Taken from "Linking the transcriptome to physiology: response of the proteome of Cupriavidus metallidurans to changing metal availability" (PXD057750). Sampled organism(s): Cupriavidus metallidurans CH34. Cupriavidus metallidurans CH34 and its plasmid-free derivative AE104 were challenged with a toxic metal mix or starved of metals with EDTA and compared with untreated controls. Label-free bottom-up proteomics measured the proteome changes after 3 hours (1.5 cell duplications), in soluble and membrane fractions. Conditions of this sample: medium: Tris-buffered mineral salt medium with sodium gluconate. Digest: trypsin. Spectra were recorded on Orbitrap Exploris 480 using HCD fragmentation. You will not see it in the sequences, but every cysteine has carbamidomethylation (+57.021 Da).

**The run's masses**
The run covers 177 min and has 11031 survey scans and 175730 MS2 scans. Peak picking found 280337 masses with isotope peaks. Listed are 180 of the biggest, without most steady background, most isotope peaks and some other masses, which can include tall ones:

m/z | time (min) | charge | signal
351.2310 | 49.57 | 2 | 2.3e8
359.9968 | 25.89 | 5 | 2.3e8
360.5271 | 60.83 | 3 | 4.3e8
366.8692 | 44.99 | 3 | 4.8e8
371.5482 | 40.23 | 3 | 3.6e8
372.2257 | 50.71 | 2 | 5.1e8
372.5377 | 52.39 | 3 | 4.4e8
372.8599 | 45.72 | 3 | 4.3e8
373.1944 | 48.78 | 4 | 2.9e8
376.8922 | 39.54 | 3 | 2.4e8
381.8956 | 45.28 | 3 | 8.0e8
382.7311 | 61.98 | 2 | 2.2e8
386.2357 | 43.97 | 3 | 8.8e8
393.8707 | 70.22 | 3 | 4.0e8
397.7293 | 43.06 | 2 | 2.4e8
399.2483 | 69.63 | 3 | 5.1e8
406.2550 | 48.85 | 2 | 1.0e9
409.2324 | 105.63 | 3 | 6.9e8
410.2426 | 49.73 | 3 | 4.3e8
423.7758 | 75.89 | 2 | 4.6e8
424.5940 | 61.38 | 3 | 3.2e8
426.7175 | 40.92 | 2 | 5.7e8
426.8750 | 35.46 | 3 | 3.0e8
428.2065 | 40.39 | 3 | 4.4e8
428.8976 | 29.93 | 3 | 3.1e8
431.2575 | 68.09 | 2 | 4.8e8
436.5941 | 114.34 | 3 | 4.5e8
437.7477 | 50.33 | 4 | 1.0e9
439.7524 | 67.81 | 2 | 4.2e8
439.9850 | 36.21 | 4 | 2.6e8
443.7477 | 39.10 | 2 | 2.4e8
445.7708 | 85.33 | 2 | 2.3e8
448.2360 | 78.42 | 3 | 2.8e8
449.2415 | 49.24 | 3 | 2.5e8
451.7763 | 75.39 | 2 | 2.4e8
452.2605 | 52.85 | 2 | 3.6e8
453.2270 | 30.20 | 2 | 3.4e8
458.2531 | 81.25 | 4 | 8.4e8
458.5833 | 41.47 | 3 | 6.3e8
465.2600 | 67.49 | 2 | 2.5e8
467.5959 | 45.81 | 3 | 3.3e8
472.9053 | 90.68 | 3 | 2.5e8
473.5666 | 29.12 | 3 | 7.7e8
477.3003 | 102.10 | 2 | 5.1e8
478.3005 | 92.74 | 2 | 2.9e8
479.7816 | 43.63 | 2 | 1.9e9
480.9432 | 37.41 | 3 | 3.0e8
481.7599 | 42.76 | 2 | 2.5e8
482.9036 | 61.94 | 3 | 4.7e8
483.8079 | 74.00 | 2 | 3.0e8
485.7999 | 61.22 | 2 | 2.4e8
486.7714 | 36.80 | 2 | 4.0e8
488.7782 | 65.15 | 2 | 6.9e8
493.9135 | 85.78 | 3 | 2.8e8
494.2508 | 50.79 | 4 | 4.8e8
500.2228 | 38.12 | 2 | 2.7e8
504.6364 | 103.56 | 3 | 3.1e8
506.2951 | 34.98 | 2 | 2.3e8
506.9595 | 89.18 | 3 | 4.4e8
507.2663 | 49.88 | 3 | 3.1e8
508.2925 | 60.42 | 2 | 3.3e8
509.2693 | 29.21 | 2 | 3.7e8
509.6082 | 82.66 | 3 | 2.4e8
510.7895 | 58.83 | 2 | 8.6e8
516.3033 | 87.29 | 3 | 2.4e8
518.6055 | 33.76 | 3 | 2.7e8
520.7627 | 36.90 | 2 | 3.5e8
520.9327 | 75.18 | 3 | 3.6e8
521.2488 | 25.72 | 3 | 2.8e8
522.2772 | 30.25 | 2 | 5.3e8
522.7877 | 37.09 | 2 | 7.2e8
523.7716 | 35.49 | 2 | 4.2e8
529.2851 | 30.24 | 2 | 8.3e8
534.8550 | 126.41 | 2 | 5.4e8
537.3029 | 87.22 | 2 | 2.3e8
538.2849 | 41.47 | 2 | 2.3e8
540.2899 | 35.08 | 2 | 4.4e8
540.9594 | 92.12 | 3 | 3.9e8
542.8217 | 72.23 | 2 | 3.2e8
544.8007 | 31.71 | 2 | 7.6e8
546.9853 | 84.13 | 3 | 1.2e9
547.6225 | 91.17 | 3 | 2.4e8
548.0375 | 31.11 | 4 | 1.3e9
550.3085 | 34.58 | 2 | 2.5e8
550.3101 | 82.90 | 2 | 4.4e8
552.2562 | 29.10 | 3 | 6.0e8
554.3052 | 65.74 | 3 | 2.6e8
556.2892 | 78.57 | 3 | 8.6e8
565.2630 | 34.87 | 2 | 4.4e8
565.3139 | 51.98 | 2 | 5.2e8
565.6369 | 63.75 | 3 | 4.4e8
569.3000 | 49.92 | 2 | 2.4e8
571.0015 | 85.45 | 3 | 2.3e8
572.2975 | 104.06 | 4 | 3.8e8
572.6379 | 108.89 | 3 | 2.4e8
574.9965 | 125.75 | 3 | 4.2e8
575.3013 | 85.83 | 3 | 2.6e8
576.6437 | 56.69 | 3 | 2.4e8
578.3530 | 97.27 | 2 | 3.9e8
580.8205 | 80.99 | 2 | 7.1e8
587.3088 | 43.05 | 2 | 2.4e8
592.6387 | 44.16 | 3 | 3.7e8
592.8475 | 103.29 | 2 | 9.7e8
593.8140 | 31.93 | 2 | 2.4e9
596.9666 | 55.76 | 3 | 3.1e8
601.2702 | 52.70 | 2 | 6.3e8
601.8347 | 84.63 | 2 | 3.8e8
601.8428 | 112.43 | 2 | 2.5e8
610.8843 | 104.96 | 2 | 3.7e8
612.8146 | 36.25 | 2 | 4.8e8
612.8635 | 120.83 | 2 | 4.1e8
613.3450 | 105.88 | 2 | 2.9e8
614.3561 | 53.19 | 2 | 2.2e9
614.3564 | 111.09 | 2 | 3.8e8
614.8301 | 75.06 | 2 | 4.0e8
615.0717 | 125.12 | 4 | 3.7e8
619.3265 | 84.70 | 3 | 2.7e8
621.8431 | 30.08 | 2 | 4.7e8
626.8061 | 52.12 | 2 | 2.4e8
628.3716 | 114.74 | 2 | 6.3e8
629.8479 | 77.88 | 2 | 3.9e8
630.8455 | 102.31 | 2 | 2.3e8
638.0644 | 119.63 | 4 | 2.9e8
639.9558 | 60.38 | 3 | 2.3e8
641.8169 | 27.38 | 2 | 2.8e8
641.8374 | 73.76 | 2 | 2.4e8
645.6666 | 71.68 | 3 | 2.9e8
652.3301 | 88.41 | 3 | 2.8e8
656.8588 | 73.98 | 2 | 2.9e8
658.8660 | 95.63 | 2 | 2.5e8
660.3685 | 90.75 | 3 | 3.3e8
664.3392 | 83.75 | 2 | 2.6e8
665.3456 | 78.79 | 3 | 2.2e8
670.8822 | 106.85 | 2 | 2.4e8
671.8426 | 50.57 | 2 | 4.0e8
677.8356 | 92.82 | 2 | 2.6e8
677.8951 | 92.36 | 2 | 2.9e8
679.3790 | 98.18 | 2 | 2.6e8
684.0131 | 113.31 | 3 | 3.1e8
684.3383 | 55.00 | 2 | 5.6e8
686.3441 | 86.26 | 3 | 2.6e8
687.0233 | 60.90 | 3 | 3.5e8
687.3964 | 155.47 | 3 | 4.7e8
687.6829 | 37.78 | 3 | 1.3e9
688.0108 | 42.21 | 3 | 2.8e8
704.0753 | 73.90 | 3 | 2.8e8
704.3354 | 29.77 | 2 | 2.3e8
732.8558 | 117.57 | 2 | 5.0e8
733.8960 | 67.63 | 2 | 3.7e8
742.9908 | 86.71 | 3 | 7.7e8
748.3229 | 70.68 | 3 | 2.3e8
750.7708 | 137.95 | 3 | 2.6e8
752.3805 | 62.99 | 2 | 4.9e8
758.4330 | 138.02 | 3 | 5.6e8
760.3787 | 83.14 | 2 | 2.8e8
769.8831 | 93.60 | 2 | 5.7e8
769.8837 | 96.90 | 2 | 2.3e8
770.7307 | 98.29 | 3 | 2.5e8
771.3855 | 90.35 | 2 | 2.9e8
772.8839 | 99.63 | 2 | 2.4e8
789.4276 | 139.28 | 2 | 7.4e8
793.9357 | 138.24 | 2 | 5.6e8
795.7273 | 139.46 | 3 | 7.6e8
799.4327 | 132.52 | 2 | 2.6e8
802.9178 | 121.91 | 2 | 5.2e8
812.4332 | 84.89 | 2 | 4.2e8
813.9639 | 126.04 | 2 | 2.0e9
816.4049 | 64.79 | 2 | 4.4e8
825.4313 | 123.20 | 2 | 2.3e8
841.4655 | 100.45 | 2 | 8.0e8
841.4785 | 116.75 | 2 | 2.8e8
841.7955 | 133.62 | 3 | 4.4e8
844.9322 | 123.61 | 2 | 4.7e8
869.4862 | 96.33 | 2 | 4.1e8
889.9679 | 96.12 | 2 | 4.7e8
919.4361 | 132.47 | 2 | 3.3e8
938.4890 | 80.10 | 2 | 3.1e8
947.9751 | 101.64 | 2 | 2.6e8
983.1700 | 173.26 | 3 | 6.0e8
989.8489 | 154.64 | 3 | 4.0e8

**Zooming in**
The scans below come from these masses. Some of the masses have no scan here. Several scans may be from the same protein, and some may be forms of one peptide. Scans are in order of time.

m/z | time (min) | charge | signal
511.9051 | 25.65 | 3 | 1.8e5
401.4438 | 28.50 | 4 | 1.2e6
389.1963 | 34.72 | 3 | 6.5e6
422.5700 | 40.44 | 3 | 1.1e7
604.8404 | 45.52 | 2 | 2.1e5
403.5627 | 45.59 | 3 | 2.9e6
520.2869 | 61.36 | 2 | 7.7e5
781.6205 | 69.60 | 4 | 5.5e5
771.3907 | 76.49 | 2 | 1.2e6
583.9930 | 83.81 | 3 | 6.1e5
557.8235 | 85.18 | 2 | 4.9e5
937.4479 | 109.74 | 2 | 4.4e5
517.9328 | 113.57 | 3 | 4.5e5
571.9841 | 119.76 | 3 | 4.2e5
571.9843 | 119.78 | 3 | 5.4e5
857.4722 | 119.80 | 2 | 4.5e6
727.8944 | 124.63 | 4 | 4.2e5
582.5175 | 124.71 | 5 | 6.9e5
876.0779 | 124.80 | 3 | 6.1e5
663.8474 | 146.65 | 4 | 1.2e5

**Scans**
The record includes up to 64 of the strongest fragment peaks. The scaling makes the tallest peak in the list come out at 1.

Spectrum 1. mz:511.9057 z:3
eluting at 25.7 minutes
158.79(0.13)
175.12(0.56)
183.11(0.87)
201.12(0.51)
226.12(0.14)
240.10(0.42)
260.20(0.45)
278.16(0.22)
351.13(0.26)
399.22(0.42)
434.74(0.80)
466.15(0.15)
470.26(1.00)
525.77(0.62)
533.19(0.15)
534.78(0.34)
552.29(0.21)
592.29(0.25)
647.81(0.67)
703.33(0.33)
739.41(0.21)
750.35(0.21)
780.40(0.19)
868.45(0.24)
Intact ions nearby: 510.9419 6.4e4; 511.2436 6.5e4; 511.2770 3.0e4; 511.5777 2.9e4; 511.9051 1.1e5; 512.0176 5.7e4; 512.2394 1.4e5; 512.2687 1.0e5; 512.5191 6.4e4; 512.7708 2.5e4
Best candidate: unassigned

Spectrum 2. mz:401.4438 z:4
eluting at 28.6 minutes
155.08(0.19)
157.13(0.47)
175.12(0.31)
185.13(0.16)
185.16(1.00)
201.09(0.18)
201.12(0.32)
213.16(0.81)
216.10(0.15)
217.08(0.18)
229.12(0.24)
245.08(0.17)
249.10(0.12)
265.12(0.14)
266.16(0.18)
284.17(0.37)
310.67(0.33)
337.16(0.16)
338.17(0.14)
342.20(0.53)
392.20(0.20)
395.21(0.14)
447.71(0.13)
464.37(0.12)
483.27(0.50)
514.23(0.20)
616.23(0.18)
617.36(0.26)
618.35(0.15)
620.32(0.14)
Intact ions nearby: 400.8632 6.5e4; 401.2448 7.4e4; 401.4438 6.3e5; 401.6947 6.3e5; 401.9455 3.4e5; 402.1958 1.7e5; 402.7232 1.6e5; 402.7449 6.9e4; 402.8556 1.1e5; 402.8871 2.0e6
Best candidate: IVEAYDEYHAQHK 99%
Identified fragments:
mz,ion
185.16,a2
201.09,internal EA
201.12,internal VE-28
213.16,b2
217.08,internal DE-28
229.12,internal VE
245.08,internal DE
266.16,y2-18
284.17,y2
310.67,y5^2
337.16,internal HAQ
342.20,b3
392.20,y6^2
395.21,y3-17
447.71,y7-18^2
483.27,y4
514.23,y8^2
620.32,y5

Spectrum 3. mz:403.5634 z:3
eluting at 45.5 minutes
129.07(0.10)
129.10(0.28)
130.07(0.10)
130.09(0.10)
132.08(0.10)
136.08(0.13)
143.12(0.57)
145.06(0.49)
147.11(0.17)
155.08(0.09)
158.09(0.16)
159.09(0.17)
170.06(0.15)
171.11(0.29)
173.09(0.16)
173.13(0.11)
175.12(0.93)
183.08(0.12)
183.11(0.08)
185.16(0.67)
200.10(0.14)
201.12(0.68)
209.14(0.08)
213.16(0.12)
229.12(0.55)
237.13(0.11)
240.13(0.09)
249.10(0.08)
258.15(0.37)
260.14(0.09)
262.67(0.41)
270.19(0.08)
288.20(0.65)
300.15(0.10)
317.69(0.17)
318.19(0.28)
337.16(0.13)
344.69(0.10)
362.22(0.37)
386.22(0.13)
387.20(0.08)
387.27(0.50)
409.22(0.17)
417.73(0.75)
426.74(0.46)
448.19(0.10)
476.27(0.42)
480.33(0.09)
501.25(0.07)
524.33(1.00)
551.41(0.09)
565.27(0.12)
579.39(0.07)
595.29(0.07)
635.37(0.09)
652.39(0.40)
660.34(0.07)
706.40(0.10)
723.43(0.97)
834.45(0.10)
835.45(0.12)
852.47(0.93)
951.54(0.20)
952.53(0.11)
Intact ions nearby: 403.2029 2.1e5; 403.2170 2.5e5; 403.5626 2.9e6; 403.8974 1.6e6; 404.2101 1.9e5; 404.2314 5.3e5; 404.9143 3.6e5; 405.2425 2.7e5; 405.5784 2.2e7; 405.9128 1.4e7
Best candidate: SGLVEAQHVLR 99%
Identified fragments:
mz,ion
143.12,internal GL-28
145.06,b2
158.09,y1-17
171.11,internal GL
175.12,y1
185.16,internal LV-28
200.10,internal AQ
201.12,internal VE-28
209.14,internal HV-28
213.16,internal LV
229.12,internal VE
237.13,internal HV
240.13,b3-18
258.15,b3
262.67,y4^2
288.20,y2
300.15,internal VEA
337.16,internal AQH
362.22,y6^2
387.27,y3
417.73,y7-18^2
426.74,y7^2
476.27,y8^2
524.33,y4
635.37,y5-17
652.39,y5
706.40,y6-17
723.43,y6
834.45,y7-18
852.47,y7
951.54,y8

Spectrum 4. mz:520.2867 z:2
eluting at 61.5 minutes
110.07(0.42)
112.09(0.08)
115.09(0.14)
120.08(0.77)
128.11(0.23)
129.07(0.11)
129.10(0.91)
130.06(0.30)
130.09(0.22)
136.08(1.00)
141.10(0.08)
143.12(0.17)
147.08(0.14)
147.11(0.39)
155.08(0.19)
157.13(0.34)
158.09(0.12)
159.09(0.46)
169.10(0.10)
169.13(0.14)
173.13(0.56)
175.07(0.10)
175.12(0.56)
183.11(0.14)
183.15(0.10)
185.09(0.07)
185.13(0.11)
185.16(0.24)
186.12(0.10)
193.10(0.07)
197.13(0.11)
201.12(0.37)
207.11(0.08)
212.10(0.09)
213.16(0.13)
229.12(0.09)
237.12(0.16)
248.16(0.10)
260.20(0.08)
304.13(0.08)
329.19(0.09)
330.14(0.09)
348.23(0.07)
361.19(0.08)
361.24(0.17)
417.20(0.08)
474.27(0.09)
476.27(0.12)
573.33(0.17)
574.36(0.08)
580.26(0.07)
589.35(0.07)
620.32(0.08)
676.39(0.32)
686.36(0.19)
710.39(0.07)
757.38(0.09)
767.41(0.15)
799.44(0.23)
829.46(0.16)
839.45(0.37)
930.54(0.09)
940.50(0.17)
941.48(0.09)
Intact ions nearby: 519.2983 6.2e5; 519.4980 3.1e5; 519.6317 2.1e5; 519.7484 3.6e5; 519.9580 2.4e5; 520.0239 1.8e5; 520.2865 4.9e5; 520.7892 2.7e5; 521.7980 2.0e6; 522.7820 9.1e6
Best candidate: VTYSLDTLK 99%
Identified fragments:
mz,ion
129.10,y1-18
130.09,y1-17
136.08,Y immonium
147.11,y1
173.13,a2
183.11,b2-18
201.12,b2
260.20,y2
361.24,y3
417.20,internal SLDT
476.27,y4
676.39,y6
839.45,y7
940.50,y8

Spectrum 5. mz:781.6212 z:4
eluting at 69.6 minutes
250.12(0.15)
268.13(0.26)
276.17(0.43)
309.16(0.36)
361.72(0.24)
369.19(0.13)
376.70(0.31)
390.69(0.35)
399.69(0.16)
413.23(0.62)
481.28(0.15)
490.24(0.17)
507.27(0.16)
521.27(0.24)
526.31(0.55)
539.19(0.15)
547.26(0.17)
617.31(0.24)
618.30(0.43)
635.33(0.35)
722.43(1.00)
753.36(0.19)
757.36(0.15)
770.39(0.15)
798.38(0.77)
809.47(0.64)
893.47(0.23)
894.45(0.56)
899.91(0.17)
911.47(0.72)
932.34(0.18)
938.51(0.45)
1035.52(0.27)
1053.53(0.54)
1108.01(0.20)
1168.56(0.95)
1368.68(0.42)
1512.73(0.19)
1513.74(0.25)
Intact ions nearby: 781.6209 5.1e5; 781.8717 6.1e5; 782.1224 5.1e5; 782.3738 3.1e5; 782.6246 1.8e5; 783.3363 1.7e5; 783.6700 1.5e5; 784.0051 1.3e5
Best candidate: QVAAHGAYLPSTEGNDGSSIDDESPVLHTR 99%
Identified fragments:
mz,ion
276.17,y2
309.16,b7-18^2
361.72,y6^2
390.69,b8-18^2
413.23,y3
490.24,b5-17
507.27,b5
526.31,y4
547.26,b6-17
617.31,b7-18
618.30,b7-17
635.33,b7
722.43,y6
770.39,a8
798.38,b8
809.47,y7
893.47,b9-18
894.45,b9-17
899.91,y17^2
911.47,b9
938.51,y8
1035.52,y9-18
1053.53,y9
1168.56,y10
1368.68,y12
1512.73,y14
1513.74,y14 isotope

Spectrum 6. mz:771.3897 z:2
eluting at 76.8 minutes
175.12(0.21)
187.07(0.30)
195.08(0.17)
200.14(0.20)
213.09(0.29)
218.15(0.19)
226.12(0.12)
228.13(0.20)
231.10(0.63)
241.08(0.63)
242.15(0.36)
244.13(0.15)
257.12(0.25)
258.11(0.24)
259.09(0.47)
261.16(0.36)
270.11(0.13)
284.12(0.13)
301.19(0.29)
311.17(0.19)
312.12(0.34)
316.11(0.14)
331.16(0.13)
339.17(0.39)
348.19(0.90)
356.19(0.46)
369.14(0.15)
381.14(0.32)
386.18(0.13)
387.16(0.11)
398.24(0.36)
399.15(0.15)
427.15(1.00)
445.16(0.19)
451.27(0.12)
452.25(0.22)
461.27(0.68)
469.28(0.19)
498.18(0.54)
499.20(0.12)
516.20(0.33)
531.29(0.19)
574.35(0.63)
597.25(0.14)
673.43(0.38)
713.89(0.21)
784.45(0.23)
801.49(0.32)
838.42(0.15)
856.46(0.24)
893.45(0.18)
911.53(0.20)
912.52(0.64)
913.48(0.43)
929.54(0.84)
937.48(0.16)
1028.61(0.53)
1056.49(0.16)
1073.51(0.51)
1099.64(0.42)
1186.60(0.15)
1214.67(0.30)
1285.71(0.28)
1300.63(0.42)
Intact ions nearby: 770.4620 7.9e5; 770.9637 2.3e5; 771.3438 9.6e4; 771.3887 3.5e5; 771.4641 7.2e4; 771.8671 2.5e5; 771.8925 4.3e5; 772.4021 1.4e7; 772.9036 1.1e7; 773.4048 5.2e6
Best candidate: LQNLCGPLDENLR 99%
Identified fragments:
mz,ion
175.12,y1
242.15,b2
339.17,b3-17
356.19,b3
451.27,b4-18
452.25,b4-17
469.28,b4
531.29,y4
856.46,y7
913.48,y8
1056.49,y9-17
1073.51,y9
1186.60,y10
1300.63,y11

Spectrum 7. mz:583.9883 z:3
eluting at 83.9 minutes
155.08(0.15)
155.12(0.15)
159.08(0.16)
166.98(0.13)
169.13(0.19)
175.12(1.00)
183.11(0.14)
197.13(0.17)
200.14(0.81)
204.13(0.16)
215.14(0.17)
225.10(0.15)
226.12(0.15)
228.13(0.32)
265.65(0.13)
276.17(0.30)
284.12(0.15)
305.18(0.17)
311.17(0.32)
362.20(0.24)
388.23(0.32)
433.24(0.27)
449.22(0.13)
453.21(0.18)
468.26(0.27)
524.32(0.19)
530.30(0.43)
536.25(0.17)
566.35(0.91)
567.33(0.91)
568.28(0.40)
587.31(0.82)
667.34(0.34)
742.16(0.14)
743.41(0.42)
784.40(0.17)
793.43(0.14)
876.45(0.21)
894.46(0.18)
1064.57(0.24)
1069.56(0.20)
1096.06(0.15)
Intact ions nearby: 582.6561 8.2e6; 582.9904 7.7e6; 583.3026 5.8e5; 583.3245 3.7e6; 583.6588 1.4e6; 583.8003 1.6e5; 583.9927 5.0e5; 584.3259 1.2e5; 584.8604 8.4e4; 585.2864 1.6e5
Best candidate: NILSHDLTLGVGPAGTGK 99%
Identified fragments:
mz,ion
200.14,a2
204.13,y2
226.12,internal GPA
228.13,b2
265.65,y6^2
305.18,y3
311.17,internal GVGP
362.20,y4
433.24,y5
453.21,internal LSHD
530.30,y6
587.31,y7
743.41,y9
793.43,b7
876.45,b8-18
894.46,b8
1064.57,b10

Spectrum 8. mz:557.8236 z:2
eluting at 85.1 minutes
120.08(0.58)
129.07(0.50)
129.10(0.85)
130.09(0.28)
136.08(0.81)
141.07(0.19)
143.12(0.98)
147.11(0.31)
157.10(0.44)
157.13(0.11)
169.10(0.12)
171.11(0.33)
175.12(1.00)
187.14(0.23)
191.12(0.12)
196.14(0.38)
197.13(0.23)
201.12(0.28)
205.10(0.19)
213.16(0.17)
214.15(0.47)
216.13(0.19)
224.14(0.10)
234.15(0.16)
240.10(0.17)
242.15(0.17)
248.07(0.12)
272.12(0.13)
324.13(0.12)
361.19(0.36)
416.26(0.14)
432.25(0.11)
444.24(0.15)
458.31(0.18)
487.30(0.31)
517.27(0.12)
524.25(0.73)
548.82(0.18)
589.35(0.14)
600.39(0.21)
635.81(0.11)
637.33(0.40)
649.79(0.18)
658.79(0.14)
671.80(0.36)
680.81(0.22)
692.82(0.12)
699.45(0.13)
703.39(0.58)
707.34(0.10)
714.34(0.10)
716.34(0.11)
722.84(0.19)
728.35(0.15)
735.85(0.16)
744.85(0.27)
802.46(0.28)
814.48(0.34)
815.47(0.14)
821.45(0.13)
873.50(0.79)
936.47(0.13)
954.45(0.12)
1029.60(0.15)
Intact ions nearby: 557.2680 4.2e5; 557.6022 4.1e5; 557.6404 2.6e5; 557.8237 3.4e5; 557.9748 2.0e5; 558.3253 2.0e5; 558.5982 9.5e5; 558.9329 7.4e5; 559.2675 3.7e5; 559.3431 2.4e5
Best candidate: QIAVNMGLIR 99%
Identified fragments:
mz,ion
175.12,y1
214.15,a2
224.14,b2-18
242.15,b2
458.31,y4
548.82,p-18^2
589.35,y5
703.39,y6
802.46,y7
873.50,y8
Looks chimeric with: EQGVDLSKDVLALQR, 3+, precursor 557.64. Ions: y3 416.26, y4 487.30, y5 600.39, y6 699.45, y7 814.48, y9 1029.60

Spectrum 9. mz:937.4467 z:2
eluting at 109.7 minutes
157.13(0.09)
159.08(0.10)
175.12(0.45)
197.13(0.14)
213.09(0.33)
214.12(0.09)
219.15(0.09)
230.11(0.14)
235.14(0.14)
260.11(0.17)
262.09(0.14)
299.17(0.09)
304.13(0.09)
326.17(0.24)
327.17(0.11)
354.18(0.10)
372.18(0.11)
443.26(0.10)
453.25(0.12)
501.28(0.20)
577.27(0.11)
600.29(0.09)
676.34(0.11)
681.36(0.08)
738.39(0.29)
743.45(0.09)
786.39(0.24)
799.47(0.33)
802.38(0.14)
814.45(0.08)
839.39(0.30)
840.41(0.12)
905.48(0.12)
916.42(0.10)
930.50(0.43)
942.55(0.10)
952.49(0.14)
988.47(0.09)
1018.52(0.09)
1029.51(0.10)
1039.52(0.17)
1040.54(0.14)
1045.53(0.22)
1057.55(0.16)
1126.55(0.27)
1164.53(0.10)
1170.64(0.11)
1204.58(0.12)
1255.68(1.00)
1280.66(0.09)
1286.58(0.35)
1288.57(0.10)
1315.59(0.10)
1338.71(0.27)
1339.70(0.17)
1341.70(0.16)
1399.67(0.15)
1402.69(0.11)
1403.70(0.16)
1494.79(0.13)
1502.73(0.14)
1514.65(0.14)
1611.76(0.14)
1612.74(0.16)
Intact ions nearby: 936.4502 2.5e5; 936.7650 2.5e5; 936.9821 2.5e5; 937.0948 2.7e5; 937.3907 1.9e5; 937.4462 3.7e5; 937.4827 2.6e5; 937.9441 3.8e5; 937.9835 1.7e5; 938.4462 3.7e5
Best candidate: VYPDLCSSIYVICER 99%
Identified fragments:
mz,ion
175.12,y1
235.14,a2
326.17,internal PDL
577.27,y4
676.34,y5
952.49,y7
1039.52,y8
1126.55,y9
1286.58,y10
1399.67,y11

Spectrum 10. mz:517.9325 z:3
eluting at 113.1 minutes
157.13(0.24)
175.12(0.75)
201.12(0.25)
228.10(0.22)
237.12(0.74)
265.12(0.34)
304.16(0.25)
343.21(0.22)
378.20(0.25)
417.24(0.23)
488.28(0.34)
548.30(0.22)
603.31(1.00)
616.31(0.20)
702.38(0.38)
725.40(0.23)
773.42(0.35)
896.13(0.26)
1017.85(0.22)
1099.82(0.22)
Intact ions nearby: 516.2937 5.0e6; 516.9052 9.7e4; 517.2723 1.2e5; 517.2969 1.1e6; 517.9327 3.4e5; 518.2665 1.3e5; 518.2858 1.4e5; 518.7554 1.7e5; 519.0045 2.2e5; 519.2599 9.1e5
Best candidate: TYLAVACAVDALER 99%
Identified fragments:
mz,ion
175.12,y1
237.12,a2
265.12,b2
304.16,y2
378.20,b3
417.24,y3
488.28,y4
548.30,b5
603.31,y5
702.38,y6
773.42,y7

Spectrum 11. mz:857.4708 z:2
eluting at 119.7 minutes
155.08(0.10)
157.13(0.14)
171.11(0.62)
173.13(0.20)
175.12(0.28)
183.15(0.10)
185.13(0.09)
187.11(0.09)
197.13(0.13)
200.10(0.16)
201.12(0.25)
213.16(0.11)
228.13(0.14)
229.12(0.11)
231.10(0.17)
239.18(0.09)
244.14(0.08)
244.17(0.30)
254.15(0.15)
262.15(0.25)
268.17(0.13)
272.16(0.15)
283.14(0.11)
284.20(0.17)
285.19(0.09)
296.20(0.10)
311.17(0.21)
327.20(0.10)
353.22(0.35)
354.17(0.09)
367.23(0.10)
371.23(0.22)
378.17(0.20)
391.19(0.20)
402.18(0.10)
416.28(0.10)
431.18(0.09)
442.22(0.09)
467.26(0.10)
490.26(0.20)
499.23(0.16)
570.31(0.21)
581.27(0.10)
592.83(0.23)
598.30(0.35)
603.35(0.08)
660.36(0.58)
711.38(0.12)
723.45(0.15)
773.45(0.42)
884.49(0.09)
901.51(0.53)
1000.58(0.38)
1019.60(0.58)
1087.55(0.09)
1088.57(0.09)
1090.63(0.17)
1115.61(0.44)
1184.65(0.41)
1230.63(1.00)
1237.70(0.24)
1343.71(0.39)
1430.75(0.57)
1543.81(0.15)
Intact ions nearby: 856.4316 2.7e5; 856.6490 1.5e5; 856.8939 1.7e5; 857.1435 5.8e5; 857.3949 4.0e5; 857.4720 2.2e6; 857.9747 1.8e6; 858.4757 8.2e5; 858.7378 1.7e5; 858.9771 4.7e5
Best candidate: VALSIDDVQLGLVESR 99%
Identified fragments:
mz,ion
157.13,internal AL-28
171.11,b2
173.13,internal LS-28
175.12,y1
185.13,internal AL
201.12,internal LS
213.16,internal LV
228.13,internal VQ
229.12,internal ID
244.14,y2-18
254.15,internal ALS-18
262.15,y2
272.16,internal ALS
284.20,b3
353.22,b4-18
371.23,b4
391.19,y3
431.18,internal SIDD
490.26,y4
603.35,y5
660.36,y6
773.45,y7
884.49,y8-17
901.51,y8
1000.58,y9
1115.61,y10
1230.63,y11
1343.71,y12
1430.75,y13
1543.81,y14

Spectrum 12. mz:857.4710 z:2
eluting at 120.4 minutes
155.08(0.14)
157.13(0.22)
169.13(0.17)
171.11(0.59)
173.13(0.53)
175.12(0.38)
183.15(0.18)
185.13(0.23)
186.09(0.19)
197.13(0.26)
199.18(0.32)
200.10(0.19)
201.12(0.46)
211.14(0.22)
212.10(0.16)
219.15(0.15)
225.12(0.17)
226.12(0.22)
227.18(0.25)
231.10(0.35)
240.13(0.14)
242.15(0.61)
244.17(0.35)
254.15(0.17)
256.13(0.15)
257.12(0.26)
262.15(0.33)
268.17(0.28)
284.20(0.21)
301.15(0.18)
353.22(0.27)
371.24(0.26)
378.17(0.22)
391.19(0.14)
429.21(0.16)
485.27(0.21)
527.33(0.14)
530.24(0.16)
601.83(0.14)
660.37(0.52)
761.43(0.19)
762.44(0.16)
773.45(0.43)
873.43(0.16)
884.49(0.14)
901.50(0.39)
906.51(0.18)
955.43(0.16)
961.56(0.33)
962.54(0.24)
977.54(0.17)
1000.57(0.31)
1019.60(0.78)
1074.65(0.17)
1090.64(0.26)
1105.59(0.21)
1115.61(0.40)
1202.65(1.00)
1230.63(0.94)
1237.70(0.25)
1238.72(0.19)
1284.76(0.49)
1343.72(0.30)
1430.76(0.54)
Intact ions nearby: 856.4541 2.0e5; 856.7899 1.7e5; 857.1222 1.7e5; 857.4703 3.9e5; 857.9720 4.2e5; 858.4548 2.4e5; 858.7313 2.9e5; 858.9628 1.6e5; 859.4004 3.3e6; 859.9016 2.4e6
Same precursor as scan 11. Shared peaks include that scan's y6, y7, y8, y9, y10, y11, y12 and y13.
Best candidate: VALSIDDVQLGLVESR 99%
Identified fragments:
mz,ion
171.11,b2
175.12,y1
262.15,y2
284.20,b3
353.22,b4-18
391.19,y3
660.37,y6
773.45,y7
884.49,y8-17
901.50,y8
1000.57,y9
1115.61,y10
1230.63,y11
1343.72,y12
1430.76,y13

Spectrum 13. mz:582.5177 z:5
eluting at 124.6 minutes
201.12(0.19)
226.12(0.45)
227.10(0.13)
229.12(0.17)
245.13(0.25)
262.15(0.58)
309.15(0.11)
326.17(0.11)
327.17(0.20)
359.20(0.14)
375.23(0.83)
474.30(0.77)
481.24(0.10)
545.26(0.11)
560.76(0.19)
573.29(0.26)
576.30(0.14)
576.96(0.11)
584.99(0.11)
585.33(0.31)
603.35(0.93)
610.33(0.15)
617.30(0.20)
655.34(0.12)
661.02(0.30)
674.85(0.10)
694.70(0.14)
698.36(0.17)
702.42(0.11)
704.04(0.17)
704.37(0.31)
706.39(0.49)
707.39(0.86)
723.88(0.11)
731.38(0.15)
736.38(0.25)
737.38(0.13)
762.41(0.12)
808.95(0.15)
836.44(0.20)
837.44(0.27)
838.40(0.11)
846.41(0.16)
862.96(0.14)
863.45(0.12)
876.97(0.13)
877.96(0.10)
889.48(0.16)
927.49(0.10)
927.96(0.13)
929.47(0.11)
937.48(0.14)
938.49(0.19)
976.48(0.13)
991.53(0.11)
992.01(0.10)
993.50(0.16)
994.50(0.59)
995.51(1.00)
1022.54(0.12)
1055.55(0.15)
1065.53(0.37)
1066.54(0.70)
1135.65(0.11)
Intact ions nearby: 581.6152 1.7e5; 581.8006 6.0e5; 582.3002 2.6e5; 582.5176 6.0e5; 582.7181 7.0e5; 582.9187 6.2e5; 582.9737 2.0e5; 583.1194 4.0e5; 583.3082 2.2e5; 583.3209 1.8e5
Best candidate: KKYDNIFLIHTLEHLDEPVEVLSR 90%
Identified fragments:
mz,ion
245.13,y2-17
262.15,y2
326.17,internal EPV
375.23,y3
474.30,y4
584.99,b14^3
585.33,y5-18
603.35,y5
661.02,b16^3
702.42,y6
704.04,b17^3
704.37,b17^3 isotope
736.38,b18^3
762.41,b6
876.97,b14^2
927.49,y23^3
991.53,y17-18^2
1055.55,b17^2
1135.65,b9

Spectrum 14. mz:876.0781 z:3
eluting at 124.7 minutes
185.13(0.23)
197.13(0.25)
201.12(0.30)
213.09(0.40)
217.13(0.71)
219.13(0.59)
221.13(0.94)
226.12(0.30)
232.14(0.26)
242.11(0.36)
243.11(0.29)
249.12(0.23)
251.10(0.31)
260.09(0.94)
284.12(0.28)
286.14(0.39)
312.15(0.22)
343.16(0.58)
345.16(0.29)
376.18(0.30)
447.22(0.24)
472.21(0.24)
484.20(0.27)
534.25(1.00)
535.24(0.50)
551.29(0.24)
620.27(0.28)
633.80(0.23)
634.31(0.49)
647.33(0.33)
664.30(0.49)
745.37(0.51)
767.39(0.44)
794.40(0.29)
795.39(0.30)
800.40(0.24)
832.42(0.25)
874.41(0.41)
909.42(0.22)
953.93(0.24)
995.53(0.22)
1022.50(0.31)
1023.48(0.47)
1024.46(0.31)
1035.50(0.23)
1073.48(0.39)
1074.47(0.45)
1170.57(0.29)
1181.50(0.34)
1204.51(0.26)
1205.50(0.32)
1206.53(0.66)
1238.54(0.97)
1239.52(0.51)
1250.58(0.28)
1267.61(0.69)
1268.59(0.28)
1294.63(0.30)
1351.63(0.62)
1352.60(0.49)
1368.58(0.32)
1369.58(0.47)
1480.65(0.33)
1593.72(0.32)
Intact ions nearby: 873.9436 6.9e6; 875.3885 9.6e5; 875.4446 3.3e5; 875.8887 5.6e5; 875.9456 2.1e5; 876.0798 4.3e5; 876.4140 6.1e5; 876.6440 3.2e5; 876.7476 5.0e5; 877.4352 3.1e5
Best candidate: TFGPSMVAGNALELGCFEGHFTQR 90%
Identified fragments:
mz,ion
221.13,a2
242.11,internal GPS
243.11,internal AGN
249.12,b2
472.21,b5-18
551.29,y4
745.37,y6
874.41,y7
909.42,y16-18^2
953.93,y17^2
1181.50,y9
1238.54,y10
1351.63,y11
1480.65,y12
1593.72,y13

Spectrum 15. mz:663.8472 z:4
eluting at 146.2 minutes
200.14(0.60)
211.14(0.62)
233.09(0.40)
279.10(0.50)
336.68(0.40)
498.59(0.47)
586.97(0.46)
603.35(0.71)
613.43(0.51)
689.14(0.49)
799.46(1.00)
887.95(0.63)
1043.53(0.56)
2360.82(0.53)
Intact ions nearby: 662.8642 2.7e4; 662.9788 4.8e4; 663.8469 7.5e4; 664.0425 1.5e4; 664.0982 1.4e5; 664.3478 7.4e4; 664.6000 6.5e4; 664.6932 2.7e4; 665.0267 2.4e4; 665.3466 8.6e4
Best candidate: YDNIFLIHTLEHLDEPVEVLSR 60%
Identified fragments:
mz,ion
279.10,b2
603.35,y5
799.46,y7
1043.53,y9

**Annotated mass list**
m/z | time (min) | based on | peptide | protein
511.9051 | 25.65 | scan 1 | unknown | -
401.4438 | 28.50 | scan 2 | IVEAYDEYHAQHK | phoL
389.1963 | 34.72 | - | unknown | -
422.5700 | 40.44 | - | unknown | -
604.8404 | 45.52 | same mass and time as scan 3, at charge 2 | SGLVEAQHVLR | phoL
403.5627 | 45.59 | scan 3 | SGLVEAQHVLR | phoL
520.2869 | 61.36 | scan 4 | VTYSLDTLK | Class I SAM-dependent methyltransferase (Q1LCM7)
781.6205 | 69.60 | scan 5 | QVAAHGAYLPSTEGNDGSSIDDESPVLHTR | phoL
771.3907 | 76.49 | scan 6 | LQNLCGPLDENLR | phoL
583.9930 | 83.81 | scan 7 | NILSHDLTLGVGPAGTGK | phoL
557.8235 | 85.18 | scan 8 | QIAVNMGLIR | Class I SAM-dependent methyltransferase (Q1LCM7)
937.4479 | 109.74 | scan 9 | VYPDLCSSIYVICER | Class I SAM-dependent methyltransferase (Q1LCM7)
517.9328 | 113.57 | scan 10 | TYLAVACAVDALER | phoL
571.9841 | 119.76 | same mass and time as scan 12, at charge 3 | VALSIDDVQLGLVESR | phoL
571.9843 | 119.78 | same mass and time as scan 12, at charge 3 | VALSIDDVQLGLVESR | phoL
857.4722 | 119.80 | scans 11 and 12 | VALSIDDVQLGLVESR | phoL
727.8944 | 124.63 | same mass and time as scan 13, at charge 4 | KKYDNIFLIHTLEHLDEPVEVLSR | Class I SAM-dependent methyltransferase (Q1LCM7)
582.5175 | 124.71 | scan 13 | KKYDNIFLIHTLEHLDEPVEVLSR | Class I SAM-dependent methyltransferase (Q1LCM7)
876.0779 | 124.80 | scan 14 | TFGPSMVAGNALELGCFEGHFTQR | Class I SAM-dependent methyltransferase (Q1LCM7)
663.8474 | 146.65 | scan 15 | YDNIFLIHTLEHLDEPVEVLSR (uncertain) | Class I SAM-dependent methyltransferase (Q1LCM7), if the peptide is right

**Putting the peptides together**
- Scans 2, 3, 5, 6, 7, 10, 11 and 12: 7 peptides of PhoH-like protein (phoL, Q1LR88). These scans cover residues 18-30, 70-115, 132-163, 283-293 and 317-329 of its 331 residues.
- Scans 4, 8, 9, 13 and 14: 5 peptides of Class I SAM-dependent methyltransferase (Rmet_5240, Q1LCM7). These scans cover residues 32-55, 98-121, 145-154, 170-178 and 227-241 of its 245 residues. Scan 15 may belong here too.